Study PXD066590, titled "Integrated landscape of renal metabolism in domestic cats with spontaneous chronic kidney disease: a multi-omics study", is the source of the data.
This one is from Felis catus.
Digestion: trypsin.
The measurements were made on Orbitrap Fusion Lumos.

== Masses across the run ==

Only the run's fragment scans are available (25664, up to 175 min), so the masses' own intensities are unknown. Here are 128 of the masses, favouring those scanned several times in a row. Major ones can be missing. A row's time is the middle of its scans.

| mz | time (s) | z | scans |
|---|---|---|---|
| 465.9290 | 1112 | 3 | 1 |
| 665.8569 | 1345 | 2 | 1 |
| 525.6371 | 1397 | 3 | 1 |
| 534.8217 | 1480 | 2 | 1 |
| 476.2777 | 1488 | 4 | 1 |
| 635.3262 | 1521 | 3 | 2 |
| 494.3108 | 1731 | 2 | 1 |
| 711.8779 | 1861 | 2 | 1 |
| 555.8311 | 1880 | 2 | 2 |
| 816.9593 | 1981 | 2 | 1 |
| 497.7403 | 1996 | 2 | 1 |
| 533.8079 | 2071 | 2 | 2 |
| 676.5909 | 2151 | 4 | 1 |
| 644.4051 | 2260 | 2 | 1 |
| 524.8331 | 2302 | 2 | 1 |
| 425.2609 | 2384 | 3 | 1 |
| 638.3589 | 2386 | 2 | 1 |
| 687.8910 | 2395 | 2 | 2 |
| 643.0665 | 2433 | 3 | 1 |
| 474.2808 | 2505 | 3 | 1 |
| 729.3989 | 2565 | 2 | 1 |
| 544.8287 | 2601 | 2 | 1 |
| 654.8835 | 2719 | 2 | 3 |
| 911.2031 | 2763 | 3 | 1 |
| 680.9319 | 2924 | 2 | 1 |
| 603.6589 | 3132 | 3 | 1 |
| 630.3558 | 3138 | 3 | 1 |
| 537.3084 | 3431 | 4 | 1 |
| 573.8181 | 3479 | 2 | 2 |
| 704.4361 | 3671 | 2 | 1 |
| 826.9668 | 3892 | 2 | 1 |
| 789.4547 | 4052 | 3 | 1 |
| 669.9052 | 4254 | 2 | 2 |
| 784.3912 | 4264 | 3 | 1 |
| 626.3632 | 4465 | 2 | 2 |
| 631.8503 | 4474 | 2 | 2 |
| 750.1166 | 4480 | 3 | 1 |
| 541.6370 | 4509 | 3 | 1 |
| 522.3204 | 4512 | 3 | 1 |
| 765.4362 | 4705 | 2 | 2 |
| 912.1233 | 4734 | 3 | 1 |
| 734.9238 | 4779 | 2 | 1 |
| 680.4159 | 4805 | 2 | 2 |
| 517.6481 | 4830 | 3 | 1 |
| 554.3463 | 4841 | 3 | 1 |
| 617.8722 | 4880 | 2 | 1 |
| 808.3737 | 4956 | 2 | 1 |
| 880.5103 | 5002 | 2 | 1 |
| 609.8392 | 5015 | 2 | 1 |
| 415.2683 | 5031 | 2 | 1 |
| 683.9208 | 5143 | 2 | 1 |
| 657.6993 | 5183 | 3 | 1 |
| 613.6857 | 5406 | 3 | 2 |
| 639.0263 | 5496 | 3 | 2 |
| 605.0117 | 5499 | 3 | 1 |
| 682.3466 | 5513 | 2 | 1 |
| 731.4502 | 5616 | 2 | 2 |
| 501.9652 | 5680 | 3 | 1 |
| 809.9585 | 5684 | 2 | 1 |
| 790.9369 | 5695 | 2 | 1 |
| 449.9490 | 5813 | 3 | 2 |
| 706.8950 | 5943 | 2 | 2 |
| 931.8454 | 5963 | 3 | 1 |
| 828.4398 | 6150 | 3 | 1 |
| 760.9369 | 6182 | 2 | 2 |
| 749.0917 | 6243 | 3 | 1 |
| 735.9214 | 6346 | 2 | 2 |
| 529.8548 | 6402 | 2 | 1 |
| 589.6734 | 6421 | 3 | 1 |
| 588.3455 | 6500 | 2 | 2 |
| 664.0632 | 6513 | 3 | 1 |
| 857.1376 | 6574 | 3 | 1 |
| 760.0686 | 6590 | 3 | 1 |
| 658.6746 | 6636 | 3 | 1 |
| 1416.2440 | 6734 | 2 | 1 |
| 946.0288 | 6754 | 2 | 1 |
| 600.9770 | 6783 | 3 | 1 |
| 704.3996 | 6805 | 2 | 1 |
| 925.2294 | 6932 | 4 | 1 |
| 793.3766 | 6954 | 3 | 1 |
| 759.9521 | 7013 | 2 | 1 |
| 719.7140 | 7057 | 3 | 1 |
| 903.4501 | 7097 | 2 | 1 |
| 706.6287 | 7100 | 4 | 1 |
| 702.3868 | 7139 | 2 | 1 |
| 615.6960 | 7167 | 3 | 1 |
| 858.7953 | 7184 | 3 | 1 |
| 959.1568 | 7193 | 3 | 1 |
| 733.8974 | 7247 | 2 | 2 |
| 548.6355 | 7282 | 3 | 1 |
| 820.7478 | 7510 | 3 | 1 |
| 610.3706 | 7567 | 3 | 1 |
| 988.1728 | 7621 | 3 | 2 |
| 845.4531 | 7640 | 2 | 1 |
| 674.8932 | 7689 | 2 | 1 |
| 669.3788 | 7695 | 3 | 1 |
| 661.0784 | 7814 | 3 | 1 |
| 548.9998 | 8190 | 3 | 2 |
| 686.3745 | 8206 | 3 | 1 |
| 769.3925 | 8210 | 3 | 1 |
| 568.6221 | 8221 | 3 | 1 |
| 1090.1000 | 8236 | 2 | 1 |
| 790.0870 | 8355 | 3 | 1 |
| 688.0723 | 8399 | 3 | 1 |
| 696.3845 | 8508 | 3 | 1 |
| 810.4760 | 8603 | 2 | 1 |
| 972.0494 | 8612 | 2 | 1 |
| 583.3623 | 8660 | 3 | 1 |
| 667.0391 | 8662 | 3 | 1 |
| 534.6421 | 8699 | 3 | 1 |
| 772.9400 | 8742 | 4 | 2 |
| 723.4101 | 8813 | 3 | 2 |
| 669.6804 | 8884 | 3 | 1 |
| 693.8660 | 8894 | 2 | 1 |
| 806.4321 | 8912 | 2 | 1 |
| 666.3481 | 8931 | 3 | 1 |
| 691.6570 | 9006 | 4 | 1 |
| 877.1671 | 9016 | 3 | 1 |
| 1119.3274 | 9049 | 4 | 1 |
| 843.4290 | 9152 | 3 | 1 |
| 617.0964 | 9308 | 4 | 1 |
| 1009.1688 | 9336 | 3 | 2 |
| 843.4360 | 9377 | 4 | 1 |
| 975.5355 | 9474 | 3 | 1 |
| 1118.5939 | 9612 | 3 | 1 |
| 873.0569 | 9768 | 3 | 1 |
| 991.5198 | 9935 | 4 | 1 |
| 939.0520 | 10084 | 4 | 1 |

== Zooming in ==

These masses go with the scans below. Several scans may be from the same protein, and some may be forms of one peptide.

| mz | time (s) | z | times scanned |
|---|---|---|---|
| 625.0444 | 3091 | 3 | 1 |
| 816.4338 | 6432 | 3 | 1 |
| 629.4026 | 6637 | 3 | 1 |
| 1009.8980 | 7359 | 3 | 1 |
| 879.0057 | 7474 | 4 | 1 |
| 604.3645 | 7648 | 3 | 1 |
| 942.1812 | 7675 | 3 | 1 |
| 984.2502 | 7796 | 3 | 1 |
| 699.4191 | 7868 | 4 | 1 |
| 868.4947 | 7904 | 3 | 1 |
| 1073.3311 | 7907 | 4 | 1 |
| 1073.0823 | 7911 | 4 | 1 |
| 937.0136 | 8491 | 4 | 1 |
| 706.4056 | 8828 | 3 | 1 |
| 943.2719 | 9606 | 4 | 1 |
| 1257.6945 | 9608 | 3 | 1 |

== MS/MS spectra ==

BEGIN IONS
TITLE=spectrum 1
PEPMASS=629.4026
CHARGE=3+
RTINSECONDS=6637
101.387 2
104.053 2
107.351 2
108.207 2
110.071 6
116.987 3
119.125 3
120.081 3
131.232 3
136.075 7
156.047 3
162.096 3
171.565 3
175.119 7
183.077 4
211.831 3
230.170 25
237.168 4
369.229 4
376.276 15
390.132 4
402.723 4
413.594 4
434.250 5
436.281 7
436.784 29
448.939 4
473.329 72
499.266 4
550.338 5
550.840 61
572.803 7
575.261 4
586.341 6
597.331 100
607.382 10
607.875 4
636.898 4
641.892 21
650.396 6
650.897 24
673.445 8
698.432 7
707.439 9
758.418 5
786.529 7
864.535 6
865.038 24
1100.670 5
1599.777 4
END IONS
Interpreted peaks: 376.276 = y1 +K[TMT6plex], 473.329 = y2 +P, 237.168 = y2^2, 673.445 = y4 +SI, 786.529 = y5 +I, 436.784 = b4^2, 1100.670 = b6 +LD, 550.840 = b6^2, 607.382 = b7^2 +I, 650.897 = b8^2 +S, 707.439 = b9^2 +I, 641.892 = b8-H2O^2, 698.432 = b9-H2O^2, 230.170 = intact tag
Sequences that fit:
* [TMT6plex]-IK[TMT6plex]GDLDISIPK[TMT6plex] | 99%
From: PDZ domain-containing protein (AHNAK, A0ABI8ARC1)

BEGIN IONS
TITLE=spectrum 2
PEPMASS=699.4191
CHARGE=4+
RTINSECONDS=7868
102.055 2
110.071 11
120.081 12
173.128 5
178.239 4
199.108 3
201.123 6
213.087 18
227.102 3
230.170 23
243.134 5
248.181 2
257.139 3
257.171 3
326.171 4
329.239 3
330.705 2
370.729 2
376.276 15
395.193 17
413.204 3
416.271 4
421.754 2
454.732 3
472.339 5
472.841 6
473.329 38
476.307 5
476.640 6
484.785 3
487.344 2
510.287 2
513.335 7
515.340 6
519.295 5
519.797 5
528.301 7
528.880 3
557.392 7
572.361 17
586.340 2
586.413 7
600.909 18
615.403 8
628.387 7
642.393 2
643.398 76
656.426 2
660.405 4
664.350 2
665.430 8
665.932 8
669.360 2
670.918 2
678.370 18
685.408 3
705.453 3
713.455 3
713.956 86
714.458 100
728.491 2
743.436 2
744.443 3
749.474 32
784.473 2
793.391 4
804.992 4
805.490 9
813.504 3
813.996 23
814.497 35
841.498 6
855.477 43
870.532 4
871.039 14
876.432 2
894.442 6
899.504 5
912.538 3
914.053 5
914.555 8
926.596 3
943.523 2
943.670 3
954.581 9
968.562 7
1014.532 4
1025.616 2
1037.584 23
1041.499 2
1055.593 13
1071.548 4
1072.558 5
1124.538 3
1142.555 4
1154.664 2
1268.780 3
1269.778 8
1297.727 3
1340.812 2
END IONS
Interpreted peaks: 376.276 = y1 +K[TMT6plex], 473.329 = y2 +P, 586.413 = y3 +L, 943.670 = y4 +K[TMT6plex], 472.339 = y4^2, 528.880 = y5^2 +I, 557.392 = y6^2 +G, 600.909 = y7^2 +S, 665.430 = y8^2 +E, 713.956 = y9^2 +P, 476.307 = y9^3, 749.474 = y10^2 +A, 813.996 = y11^2 +E, 870.532 = y12^2 +L, 914.053 = y13^2 +S, 329.239 = b1 +[TMT6plex]-V, 416.271 = b2 +S, 515.340 = b3 +V, 572.361 = b4 +G, 643.398 = b5 +A, 855.477 = b7 +PD, 968.562 = b8 +L, 1055.593 = b9 +S, 1297.727 = b11 +LE, 656.426 = y8-H2O^2, 804.992 = y11-H2O^2, 1037.584 = b9-H2O, 487.344 = a3, 615.403 = a5, 173.128 = int. LS-CO, 199.108 = int. PE-CO, 201.123 = int. LS, 213.087 = int. PD, 227.102 = int. PE, 243.134 = int. LE, 326.171 = int. PDL, 413.204 = int. PDLS, 841.498 = int. PESGIK[TMT6plex], 102.055 = immonium E, 230.170 = intact tag, 472.841 = y4^2 M+1, 476.640 = y9^3 M+1, 665.932 = y8^2 M+1, 714.458 = y9^2 M+1, 814.497 = y11^2 M+1, 914.555 = y13^2 M+1
Sequences that fit:
* [TMT6plex]-VSVGAPDLSLEAPESGIK[TMT6plex]LPK[TMT6plex] | 99%
From: PDZ domain-containing protein (AHNAK, A0ABI8ARC1)

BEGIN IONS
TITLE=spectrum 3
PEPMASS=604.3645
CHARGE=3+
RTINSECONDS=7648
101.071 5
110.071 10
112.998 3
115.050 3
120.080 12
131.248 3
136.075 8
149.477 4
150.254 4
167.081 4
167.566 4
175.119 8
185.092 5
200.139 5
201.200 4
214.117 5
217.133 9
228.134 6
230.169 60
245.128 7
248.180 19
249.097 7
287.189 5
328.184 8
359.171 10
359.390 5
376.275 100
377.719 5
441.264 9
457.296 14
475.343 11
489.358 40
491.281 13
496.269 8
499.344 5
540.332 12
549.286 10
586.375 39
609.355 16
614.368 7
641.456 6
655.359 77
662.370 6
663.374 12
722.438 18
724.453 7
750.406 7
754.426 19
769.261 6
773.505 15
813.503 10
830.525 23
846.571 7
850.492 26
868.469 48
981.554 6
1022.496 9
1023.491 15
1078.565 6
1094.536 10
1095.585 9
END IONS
Interpreted peaks: 376.275 = y1 +K[TMT6plex], 489.358 = y2 +L, 773.505 = y5 +GLN, 830.525 = y6 +G, 287.189 = b1 +[TMT6plex]-G, 441.264 = b3 +PG, 540.332 = b4 +V, 655.359 = b5 +D, 754.426 = b6 +V, 868.469 = b7 +N, 981.554 = b8 +L, 1095.585 = b10 +GG, 586.375 = y3-NH3, 813.503 = y6-NH3, 1078.565 = b10-NH3, 115.050 = int. GG, 200.139 = int. NL-CO, 214.117 = int. VN, 228.134 = int. NL, 230.169 = intact tag
Sequences that fit:
* [TMT6plex]-GPGVDVNLGGLNLK[TMT6plex] | 99%
From: PDZ domain-containing protein (AHNAK, A0ABI8ARC1)

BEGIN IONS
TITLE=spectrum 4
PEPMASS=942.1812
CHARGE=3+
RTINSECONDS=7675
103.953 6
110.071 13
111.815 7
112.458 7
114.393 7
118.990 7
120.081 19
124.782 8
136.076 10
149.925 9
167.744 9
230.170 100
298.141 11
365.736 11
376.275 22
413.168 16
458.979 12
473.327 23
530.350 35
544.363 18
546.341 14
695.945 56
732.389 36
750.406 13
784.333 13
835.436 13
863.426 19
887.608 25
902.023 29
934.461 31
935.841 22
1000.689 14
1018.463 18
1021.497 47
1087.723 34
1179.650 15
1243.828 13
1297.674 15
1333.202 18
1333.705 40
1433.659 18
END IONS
Interpreted peaks: 376.275 = y1 +K[TMT6plex], 473.327 = y2 +P, 530.350 = y3 +G, 887.608 = y4 +K[TMT6plex], 1000.689 = y5 +L, 1087.723 = y6 +S, 544.363 = y6^2, 1243.828 = y8 +GV, 695.945 = y9^2 +F, 902.023 = y13^2, 732.389 = b5, 863.426 = b6 +M, 934.461 = b7 +A, 1021.497 = b8 +S, 1433.659 = b12, 835.436 = a6, 935.841 = p-H2O^3, 298.141 = int. PEA, 413.168 = int. PEAD, 120.081 = immonium F, 230.170 = intact tag
Sequences that fit:
* [TMT6plex]-GPSFNMASPEADFGVSLK[TMT6plex]GPK[TMT6plex] isolated at M+1 | 99%
From: PDZ domain-containing protein (AHNAK, A0ABI8ARC1)

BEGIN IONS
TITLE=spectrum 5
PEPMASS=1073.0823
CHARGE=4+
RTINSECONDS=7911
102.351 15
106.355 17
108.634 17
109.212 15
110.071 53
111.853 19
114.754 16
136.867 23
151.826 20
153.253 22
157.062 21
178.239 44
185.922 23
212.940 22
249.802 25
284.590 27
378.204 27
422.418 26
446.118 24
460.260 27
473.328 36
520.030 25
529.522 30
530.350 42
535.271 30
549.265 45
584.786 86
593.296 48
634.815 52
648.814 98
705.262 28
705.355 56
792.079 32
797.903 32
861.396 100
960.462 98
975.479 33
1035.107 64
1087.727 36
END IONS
Interpreted peaks: 473.328 = y2 +PK[TMT6plex], 530.350 = y3 +G, 1087.727 = y6 +SLK[TMT6plex], 1035.107 = y16^2, 861.396 = b7, 960.462 = b8 +V, 549.265 = b9^2 +H, 584.786 = b10^2 +A, 648.814 = b11^2 +Q, 705.355 = b12^2 +L, 975.479 = b18^2, 110.071 = immonium H
Sequences that fit:
* [TMT6plex]-MEGGGAEVHAQLPSLEGGLSAPGVNLEGTDVSLK[TMT6plex]GPK[TMT6plex] | 90%
From: PDZ domain-containing protein (AHNAK, A0ABI8ARC1)

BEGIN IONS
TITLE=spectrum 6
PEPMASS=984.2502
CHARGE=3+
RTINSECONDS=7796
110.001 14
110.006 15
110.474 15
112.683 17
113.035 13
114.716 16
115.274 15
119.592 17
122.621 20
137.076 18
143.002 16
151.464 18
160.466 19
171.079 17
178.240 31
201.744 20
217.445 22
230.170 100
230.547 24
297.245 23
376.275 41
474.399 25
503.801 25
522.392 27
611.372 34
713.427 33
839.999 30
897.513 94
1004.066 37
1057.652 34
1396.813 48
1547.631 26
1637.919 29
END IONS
Interpreted peaks: 376.275 = y1 +K[TMT6plex], 1057.652 = y8, 611.372 = b4, 713.427 = b10^2, 839.999 = b13^2 +PGV, 897.513 = b14^2 +D, 1004.066 = b16^2 +VN, 230.170 = intact tag
Sequences that fit:
* [TMT6plex]-GPQVTGELK[TMT6plex]GPGVDVNLGGLNLK[TMT6plex] isolated at M+1 | 90%
From: PDZ domain-containing protein (AHNAK, A0ABI8ARC1)

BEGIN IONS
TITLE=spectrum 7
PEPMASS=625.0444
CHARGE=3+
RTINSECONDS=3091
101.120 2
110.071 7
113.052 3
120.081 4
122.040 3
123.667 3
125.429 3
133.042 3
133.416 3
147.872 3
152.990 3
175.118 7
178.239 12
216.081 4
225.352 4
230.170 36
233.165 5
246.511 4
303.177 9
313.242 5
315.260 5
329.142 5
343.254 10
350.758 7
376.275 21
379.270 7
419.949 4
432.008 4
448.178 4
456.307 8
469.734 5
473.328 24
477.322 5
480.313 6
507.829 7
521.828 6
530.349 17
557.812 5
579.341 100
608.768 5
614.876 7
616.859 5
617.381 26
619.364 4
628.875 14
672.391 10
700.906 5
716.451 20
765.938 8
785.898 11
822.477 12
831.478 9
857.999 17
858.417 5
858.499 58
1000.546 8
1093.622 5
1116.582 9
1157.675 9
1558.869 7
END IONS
Interpreted peaks: 376.275 = y1 +K[TMT6plex], 473.328 = y2 +P, 530.349 = y3 +G, 617.381 = y4 +S, 716.451 = y5 +V, 831.478 = y6 +D, 1116.582 = y9 +PGM, 765.938 = y11^2 +K[TMT6plex]G, 343.254 = b1 +[TMT6plex]-L, 350.758 = b2^2 +K[TMT6plex], 379.270 = b3^2 +G, 456.307 = b5^2 +PG, 521.828 = b6^2 +M, 1157.675 = b7 +D, 579.341 = b7^2, 628.875 = b8^2 +V, 672.391 = b9^2 +S, 700.906 = b10^2 +G, 315.260 = a1, 619.364 = p-NH3^3, 230.170 = intact tag
Sequences that fit:
* [TMT6plex]-LK[TMT6plex]GPGMDVSGPK[TMT6plex] | 99%
From: PDZ domain-containing protein (AHNAK, A0ABI8ARC1)

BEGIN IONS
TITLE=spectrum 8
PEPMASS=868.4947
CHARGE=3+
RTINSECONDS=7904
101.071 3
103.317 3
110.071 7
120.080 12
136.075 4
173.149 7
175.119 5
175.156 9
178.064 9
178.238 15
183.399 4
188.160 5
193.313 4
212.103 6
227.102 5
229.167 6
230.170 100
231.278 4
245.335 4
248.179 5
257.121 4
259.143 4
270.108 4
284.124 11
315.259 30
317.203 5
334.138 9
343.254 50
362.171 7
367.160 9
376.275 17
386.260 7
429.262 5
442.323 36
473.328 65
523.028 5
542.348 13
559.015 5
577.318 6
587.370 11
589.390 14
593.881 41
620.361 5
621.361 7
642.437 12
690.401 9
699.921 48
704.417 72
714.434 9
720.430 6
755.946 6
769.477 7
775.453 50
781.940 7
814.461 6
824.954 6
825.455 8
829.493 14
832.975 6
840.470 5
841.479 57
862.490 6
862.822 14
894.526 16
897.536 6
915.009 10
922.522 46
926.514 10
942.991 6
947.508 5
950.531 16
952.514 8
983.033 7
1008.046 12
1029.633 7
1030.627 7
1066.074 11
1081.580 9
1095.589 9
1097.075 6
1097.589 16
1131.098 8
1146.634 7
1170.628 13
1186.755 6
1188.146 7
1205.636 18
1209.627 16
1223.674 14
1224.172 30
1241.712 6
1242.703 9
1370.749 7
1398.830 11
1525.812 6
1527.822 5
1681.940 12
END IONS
Interpreted peaks: 376.275 = y1 +K[TMT6plex], 473.328 = y2 +P, 587.370 = y3 +N, 829.493 = y5 +EL, 1186.755 = y6 +K[TMT6plex], 593.881 = y6^2, 1398.830 = y8 +PD, 699.921 = y8^2, 1681.940 = y11 +PGE, 841.479 = y11^2, 915.009 = y12^2 +F, 950.531 = y13^2 +A, 1008.046 = y14^2 +D, 1081.580 = y15^2 +F, 343.254 = b1 +[TMT6plex]-I, 442.323 = b2 +V, 589.390 = b3 +F, 704.417 = b4 +D, 775.453 = b5 +A, 922.522 = b6 +F, 1205.636 = b9 +PGE, 952.514 = b13^2, 1066.074 = b15^2 +LN, 315.259 = a1, 894.526 = a6, 862.490 = p-H2O^3, 862.822 = p-NH3^3, 212.103 = int. NP, 227.102 = int. EP, 284.124 = int. PGE, 334.138 = int. FDA, 362.171 = int. VFD, 714.434 = int. K[TMT6plex]ELN, 926.514 = int. PDK[TMT6plex]ELN, 120.080 = immonium F, 230.170 = intact tag
Sequences that fit:
* [TMT6plex]-IVFDAFPGEPDK[TMT6plex]ELNPK[TMT6plex] | 99%
From: tRNA-binding domain-containing protein (AIMP1, A0ABI7ZJ97)

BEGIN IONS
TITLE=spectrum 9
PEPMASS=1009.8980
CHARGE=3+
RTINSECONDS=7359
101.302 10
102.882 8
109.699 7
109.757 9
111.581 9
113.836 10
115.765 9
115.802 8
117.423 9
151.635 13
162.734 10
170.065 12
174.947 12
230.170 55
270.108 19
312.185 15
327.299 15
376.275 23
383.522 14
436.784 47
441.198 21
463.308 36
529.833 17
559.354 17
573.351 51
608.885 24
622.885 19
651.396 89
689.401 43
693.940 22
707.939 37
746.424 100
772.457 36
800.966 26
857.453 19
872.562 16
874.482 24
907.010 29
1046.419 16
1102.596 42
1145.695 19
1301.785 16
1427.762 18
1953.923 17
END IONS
Interpreted peaks: 376.275 = y1 +K[TMT6plex], 463.308 = y2 +S, 689.401 = y4 +PE, 746.424 = y5 +G, 874.482 = y6 +Q, 1102.596 = y8 +DL, 1427.762 = y11 +PDI, 872.562 = b4, 436.784 = b4^2, 529.833 = b6^2 +VS, 1145.695 = b7 +S, 573.351 = b7^2, 622.885 = b8^2 +V, 1301.785 = b9 +G, 651.396 = b9^2, 707.939 = b10^2 +L, 772.457 = b11^2 +E, 800.966 = b12^2 +G, 907.010 = b14^2 +PD, 857.453 = y6-NH3, 270.108 = int. GPD, 441.198 = int. PDID, 230.170 = intact tag
Sequences that fit:
* [TMT6plex]-LK[TMT6plex]GDVSSVGLEGPDIDLQGPESK[TMT6plex] | 99%
From: PDZ domain-containing protein (AHNAK, A0ABI8ARC1)

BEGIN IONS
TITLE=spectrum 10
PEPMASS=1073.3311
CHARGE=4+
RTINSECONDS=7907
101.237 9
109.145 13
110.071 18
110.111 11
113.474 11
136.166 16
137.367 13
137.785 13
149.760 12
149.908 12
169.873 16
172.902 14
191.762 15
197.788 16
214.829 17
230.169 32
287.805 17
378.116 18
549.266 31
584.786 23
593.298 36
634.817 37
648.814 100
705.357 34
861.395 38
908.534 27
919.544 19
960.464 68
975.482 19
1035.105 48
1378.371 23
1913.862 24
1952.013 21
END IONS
Interpreted peaks: 908.534 = y13^2, 1035.105 = y16^2 +PGV, 861.395 = b7, 960.464 = b8 +V, 549.266 = b9^2 +H, 584.786 = b10^2 +A, 648.814 = b11^2 +Q, 705.357 = b12^2 +L, 975.482 = b18^2, 110.071 = immonium H, 230.169 = intact tag
Sequences that fit:
* [TMT6plex]-MEGGGAEVHAQLPSLEGGLSAPGVNLEGTDVSLK[TMT6plex]GPK[TMT6plex] isolated at M+1 | 90%
From: PDZ domain-containing protein (AHNAK, A0ABI8ARC1)

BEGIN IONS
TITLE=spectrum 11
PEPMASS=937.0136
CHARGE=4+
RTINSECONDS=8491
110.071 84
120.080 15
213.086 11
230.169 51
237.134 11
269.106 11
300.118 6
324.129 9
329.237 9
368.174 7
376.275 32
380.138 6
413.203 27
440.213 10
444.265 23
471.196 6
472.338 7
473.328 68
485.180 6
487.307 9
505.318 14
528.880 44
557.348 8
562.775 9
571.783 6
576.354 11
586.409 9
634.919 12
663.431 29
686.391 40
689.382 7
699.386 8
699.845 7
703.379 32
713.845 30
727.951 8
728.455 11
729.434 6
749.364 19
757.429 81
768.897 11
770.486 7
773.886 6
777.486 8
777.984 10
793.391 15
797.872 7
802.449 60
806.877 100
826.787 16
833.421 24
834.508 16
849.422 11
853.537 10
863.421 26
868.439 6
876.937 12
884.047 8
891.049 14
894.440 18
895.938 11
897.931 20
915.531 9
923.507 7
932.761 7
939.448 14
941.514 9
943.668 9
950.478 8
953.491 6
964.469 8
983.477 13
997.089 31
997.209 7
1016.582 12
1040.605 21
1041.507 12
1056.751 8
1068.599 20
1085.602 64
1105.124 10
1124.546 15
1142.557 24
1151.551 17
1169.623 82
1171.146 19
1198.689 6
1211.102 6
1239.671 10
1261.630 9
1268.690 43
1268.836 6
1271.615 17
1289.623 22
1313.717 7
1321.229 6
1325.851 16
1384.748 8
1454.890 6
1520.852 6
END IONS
Interpreted peaks: 376.275 = y1 +K[TMT6plex], 473.328 = y2 +P, 586.409 = y3 +I, 943.668 = y4 +K[TMT6plex], 472.338 = y4^2, 1056.751 = y5 +I, 528.880 = y5^2, 1268.836 = y7 +PD, 634.919 = y7^2, 1325.851 = y8 +G, 663.431 = y8^2, 1454.890 = y9 +E, 727.951 = y9^2, 777.486 = y10^2 +V, 834.508 = y11^2 +N, 891.049 = y12^2 +I, 997.089 = y14^2 +PD, 1040.605 = y15^2 +S, 1105.124 = y16^2 +E, 329.237 = b1 +[TMT6plex]-V, 444.265 = b2 +D, 557.348 = b3 +L, 686.391 = b4 +E, 757.429 = b5 +A, 941.514 = b7 +PS, 1169.623 = b9 +LD, 1268.690 = b10 +V, 703.379 = b11^2 +H, 768.897 = b12^2 +M, 833.421 = b13^2 +E, 876.937 = b14^2 +S, 923.507 = b7-H2O, 729.434 = a5, 932.761 = p-NH3^4, 213.086 = int. PD, 237.134 = int. VH, 269.106 = int. HM, 300.118 = int. SPD, 368.174 = int. VHM, 413.203 = int. PSLD, 440.213 = int. PDIN, 485.180 = int. HMES, 110.071 = immonium H, 230.169 = intact tag, 728.455 = y9^2 M+1, 777.984 = y10^2 M+1
Sequences that fit:
* [TMT6plex]-VDLEAPSLDVHMESPDINVEGPDIK[TMT6plex]IPK[TMT6plex] | 99%
From: PDZ domain-containing protein (AHNAK, A0ABI8ARC1)

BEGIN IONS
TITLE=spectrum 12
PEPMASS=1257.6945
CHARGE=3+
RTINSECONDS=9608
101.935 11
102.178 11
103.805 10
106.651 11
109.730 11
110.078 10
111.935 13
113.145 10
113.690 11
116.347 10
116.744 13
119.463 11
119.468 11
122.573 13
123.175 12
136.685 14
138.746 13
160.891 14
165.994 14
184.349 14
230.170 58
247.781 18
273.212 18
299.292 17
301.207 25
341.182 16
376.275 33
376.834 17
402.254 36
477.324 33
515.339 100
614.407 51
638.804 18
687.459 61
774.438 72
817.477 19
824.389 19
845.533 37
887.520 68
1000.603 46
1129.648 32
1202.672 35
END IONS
Interpreted peaks: 376.275 = y1 +K[TMT6plex], 477.324 = y2 +T, 687.459 = y4 +PI, 845.533 = y6 +GT, 1129.648 = y17^2, 301.207 = b1 +[TMT6plex]-A, 402.254 = b2 +T, 515.339 = b3 +L, 614.407 = b4 +V, 774.438 = b5 +C[Carbamidomethyl], 887.520 = b6 +L, 1000.603 = b7 +I, 1202.672 = b9 +SD, 273.212 = a1, 230.170 = intact tag
Sequences that fit:
* [TMT6plex]-ATLVC[Carbamidomethyl]LISDFYPSGLTVAWK[TMT6plex]EDGTPITK[TMT6plex] isolated at M+1 | 90%
From: Ig lambda variable (A0A291NH73)

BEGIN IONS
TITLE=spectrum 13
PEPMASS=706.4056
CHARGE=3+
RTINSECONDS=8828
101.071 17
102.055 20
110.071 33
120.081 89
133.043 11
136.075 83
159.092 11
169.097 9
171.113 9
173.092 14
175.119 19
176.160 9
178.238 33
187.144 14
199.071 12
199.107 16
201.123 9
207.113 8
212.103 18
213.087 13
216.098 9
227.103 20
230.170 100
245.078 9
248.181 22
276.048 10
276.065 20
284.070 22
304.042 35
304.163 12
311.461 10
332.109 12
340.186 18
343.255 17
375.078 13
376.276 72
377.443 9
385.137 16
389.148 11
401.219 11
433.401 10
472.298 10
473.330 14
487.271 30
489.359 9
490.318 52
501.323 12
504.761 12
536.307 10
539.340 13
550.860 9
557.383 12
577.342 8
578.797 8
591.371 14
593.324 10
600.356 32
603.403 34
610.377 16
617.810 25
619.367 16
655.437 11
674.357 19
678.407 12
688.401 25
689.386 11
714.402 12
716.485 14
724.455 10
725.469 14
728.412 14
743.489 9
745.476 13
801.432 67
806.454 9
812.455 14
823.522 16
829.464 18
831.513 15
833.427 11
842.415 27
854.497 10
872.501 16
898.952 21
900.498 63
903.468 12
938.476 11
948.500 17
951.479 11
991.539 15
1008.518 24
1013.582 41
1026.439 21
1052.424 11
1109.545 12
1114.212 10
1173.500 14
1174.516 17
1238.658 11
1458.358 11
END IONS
Interpreted peaks: 376.276 = y1 +K[TMT6plex], 490.318 = y2 +N, 603.403 = y3 +I, 716.485 = y4 +L, 831.513 = y5 +D, 991.539 = y6 +C[Carbamidomethyl], 501.323 = b3 +[TMT6plex]-ASL, 801.432 = b6 +ENG, 900.498 = b7 +V, 1013.582 = b8 +L, 487.271 = y6-H2O^2, 600.356 = y8-H2O^2, 473.330 = a3, 872.501 = a7, 389.148 = int. LC[Carbamidomethyl]D, 102.055 = immonium E, 133.043 = immonium C(cam), 230.170 = intact tag
Sequences that fit:
* [TMT6plex]-ASLENGVLLC[Carbamidomethyl]DLINK[TMT6plex] | 99%
From: LIM domain 7 (LMO7, A0ABI7W017)

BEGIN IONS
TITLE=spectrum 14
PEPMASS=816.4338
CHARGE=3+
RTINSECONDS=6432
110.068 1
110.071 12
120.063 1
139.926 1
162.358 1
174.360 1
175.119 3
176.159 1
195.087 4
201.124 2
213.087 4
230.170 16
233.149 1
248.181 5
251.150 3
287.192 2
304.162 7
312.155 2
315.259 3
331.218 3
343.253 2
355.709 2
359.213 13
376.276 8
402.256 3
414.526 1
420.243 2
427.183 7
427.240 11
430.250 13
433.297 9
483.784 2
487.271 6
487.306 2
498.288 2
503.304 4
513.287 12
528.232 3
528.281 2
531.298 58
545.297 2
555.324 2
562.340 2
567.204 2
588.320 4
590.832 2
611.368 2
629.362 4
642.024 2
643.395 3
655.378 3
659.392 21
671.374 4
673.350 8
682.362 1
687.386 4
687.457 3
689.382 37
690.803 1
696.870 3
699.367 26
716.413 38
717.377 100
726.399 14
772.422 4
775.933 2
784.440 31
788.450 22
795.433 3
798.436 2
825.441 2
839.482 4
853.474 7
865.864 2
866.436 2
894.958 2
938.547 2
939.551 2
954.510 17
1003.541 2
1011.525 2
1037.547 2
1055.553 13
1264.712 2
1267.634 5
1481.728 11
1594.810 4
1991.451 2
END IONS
Interpreted peaks: 376.276 = y1 +K[TMT6plex], 433.297 = y2 +G, 562.340 = y3 +E, 659.392 = y4 +P, 716.413 = y5 +G, 853.474 = y6 +H, 427.240 = y6^2, 483.784 = y7^2 +I, 590.832 = y9^2 +VD, 696.870 = y11^2 +PD, 287.192 = b1 +[TMT6plex]-G, 498.288 = b3 +PN, 611.368 = b4 +L, 726.399 = b5 +D, 839.482 = b6 +I, 954.510 = b7 +D, 1055.553 = b8 +T, 1267.634 = b10 +PD, 1481.728 = b12 +VD, 1594.810 = b13 +I, 866.436 = b14^2 +H, 894.958 = b15^2 +G, 1037.547 = b8-H2O, 312.155 = int. PDV, 427.183 = int. PDVD, 110.071 = immonium H, 230.170 = intact tag
Sequences that fit:
* [TMT6plex]-GPNLDIDTPDVDIHGPEGK[TMT6plex] | 99%
From: PDZ domain-containing protein (AHNAK, A0ABI8ARC1)

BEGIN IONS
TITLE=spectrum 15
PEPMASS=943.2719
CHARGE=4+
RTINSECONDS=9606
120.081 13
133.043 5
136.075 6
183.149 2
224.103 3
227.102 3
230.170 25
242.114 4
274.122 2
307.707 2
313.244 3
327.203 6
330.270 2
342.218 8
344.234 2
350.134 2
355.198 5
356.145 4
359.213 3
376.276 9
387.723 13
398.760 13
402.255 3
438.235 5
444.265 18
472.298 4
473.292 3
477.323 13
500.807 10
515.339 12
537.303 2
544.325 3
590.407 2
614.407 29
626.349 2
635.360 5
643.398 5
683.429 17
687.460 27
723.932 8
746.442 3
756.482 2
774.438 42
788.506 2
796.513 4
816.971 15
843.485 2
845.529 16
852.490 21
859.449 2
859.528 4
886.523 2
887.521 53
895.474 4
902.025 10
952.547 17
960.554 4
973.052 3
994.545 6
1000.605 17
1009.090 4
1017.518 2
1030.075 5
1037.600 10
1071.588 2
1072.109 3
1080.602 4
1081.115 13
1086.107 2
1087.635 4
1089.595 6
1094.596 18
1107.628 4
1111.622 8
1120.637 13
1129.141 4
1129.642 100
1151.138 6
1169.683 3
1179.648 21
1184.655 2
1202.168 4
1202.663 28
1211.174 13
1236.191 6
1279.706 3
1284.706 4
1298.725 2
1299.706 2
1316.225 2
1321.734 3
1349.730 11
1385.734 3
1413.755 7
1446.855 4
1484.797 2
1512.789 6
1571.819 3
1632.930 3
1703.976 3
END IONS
Interpreted peaks: 376.276 = y1 +K[TMT6plex], 477.323 = y2 +T, 590.407 = y3 +I, 687.460 = y4 +P, 344.234 = y4^2, 788.506 = y5 +T, 845.529 = y6 +G, 960.554 = y7 +D, 1089.595 = y8 +E, 1446.855 = y9 +K[TMT6plex], 723.932 = y9^2, 1632.930 = y10 +W, 816.971 = y10^2, 1703.976 = y11 +A, 852.490 = y11^2, 902.025 = y12^2 +V, 952.547 = y13^2 +T, 1009.090 = y14^2 +L, 1037.600 = y15^2 +G, 1081.115 = y16^2 +S, 1129.642 = y17^2 +P, 1211.174 = y18^2 +Y, 1284.706 = y19^2 +F, 1385.734 = y21^2 +SD, 402.255 = b2 +[TMT6plex]-AT, 515.339 = b3 +L, 614.407 = b4 +V, 774.438 = b5 +C[Carbamidomethyl], 887.521 = b6 +L, 1000.605 = b7 +I, 1087.635 = b8 +S, 1202.663 = b9 +D, 1349.730 = b10 +F, 1512.789 = b11 +Y, 1071.588 = y8-H2O, 843.485 = y11-H2O^2, 1072.109 = y16-H2O^2, 1120.637 = y17-H2O^2, 1202.168 = y18-H2O^2, 1184.655 = b9-H2O, 746.442 = a5, 859.528 = a6, 1321.734 = a10, 1484.797 = a11, 224.103 = int. PSG-H2O, 242.114 = int. PSG, 274.122 = int. C[Carbamidomethyl]L, 350.134 = int. SDF, 355.198 = int. PSGL, 120.081 = immonium F, 133.043 = immonium C(cam), 136.075 = immonium Y, 230.170 = intact tag
Sequences that fit:
* [TMT6plex]-ATLVC[Carbamidomethyl]LISDFYPSGLTVAWK[TMT6plex]EDGTPITK[TMT6plex] | 99%
From: Ig lambda variable (A0A291NH73)

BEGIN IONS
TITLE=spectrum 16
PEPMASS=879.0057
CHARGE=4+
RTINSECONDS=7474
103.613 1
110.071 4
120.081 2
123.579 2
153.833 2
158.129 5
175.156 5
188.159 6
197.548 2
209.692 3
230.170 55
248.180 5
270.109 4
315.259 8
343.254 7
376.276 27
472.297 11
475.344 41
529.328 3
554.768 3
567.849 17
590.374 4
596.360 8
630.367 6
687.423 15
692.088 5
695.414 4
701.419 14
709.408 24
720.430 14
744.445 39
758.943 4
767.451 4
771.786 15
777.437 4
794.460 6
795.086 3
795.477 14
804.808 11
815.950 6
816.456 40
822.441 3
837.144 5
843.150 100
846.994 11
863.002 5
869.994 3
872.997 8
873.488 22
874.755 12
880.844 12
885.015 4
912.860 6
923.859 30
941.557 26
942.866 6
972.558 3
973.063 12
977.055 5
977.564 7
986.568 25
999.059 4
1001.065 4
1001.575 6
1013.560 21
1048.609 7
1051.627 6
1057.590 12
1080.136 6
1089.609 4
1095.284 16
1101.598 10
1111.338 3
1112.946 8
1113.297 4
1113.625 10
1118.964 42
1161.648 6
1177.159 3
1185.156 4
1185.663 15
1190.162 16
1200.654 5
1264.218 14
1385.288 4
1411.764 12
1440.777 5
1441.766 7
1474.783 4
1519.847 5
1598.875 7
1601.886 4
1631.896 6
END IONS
Interpreted peaks: 376.276 = y1 +K[TMT6plex], 475.344 = y2 +V, 590.374 = y3 +D, 687.423 = y4 +P, 744.445 = y5 +G, 873.488 = y6 +E, 986.568 = y7 +I, 1101.598 = y8 +D, 1411.764 = y12, 885.015 = y13^2 +K[TMT6plex], 941.557 = y14^2 +L, 1048.609 = y16^2 +VD, 1161.648 = y18^2 +PE, 1190.162 = y19^2 +G, 912.860 = y20^3 +K[TMT6plex], 1057.590 = y24^3, 343.254 = b1 +[TMT6plex]-I, 472.297 = b2 +E, 630.367 = b4 +GT, 777.437 = b5 +F, 567.849 = b6^2 +K[TMT6plex], 596.360 = b7^2 +G, 709.408 = b9^2 +PE, 758.943 = b10^2 +V, 1631.896 = b11 +D, 816.456 = b11^2, 872.997 = b12^2 +L, 1051.627 = b13^2 +K[TMT6plex], 701.419 = b13^3, 1080.136 = b14^2 +G, 720.430 = b14^3, 771.786 = b16^3 +PG, 804.808 = b17^3 +V, 1264.218 = b18^2 +D, 843.150 = b18^3, 880.844 = b19^3 +I, 1385.288 = b20^2 +E, 923.859 = b20^3, 942.866 = b21^3 +G, 1519.847 = b23^2 +PD, 1013.560 = b23^3, 315.259 = a1, 874.755 = p-NH3^4, 270.109 = int. GPD, 120.081 = immonium F, 230.170 = intact tag
Sequences that fit:
* [TMT6plex]-IEGTFK[TMT6plex]GPEVDLK[TMT6plex]GPGVDIEGPDVK[TMT6plex] | 99%
From: PDZ domain-containing protein (AHNAK, A0ABI8ARC1)

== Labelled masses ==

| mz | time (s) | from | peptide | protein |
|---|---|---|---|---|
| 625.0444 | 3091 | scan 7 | [TMT6plex]-LK[TMT6plex]GPGMDVSGPK[TMT6plex] | AHNAK |
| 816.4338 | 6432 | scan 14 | [TMT6plex]-GPNLDIDTPDVDIHGPEGK[TMT6plex] | AHNAK |
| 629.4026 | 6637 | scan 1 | [TMT6plex]-IK[TMT6plex]GDLDISIPK[TMT6plex] | AHNAK |
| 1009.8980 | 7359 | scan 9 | [TMT6plex]-LK[TMT6plex]GDVSSVGLEGPDIDLQGPESK[TMT6plex] | AHNAK |
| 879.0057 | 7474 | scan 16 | [TMT6plex]-IEGTFK[TMT6plex]GPEVDLK[TMT6plex]GPGVDIEGPDVK[TMT6plex] | AHNAK |
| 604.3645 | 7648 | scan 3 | [TMT6plex]-GPGVDVNLGGLNLK[TMT6plex] | AHNAK |
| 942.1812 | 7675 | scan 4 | [TMT6plex]-GPSFNMASPEADFGVSLK[TMT6plex]GPK[TMT6plex] isolated at M+1 | AHNAK |
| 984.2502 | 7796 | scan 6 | [TMT6plex]-GPQVTGELK[TMT6plex]GPGVDVNLGGLNLK[TMT6plex] isolated at M+1 | AHNAK |
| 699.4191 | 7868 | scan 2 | [TMT6plex]-VSVGAPDLSLEAPESGIK[TMT6plex]LPK[TMT6plex] | AHNAK |
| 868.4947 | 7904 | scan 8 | [TMT6plex]-IVFDAFPGEPDK[TMT6plex]ELNPK[TMT6plex] | AIMP1 |
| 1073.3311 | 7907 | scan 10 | [TMT6plex]-MEGGGAEVHAQLPSLEGGLSAPGVNLEGTDVSLK[TMT6plex]GPK[TMT6plex] isolated at M+1 | AHNAK |
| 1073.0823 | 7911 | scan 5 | [TMT6plex]-MEGGGAEVHAQLPSLEGGLSAPGVNLEGTDVSLK[TMT6plex]GPK[TMT6plex] | AHNAK |
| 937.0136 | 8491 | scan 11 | [TMT6plex]-VDLEAPSLDVHMESPDINVEGPDIK[TMT6plex]IPK[TMT6plex] | AHNAK |
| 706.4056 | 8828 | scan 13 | [TMT6plex]-ASLENGVLLC[Carbamidomethyl]DLINK[TMT6plex] | LMO7 |
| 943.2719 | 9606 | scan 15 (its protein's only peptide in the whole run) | [TMT6plex]-ATLVC[Carbamidomethyl]LISDFYPSGLTVAWK[TMT6plex]EDGTPITK[TMT6plex] | Ig lambda variable (A0A291NH73) (rests on one peptide) |
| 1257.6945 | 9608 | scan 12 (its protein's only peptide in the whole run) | [TMT6plex]-ATLVC[Carbamidomethyl]LISDFYPSGLTVAWK[TMT6plex]EDGTPITK[TMT6plex] isolated at M+1 | Ig lambda variable (A0A291NH73) (rests on one peptide) |

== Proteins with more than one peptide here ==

- Scans 1, 2, 3, 4, 5, 6, 7, 9, 10, 11, 14 and 16: 11 peptides of PDZ domain-containing protein (AHNAK, A0ABI8ARC1). These scans cover residues 4520-4530, 4544-4562, 4733-4757, 4807-4834, 5002-5013, 5067-5089, 5107-5143, 5245-5265, 5286-5308 and 5415-5435 of its 5751 residues.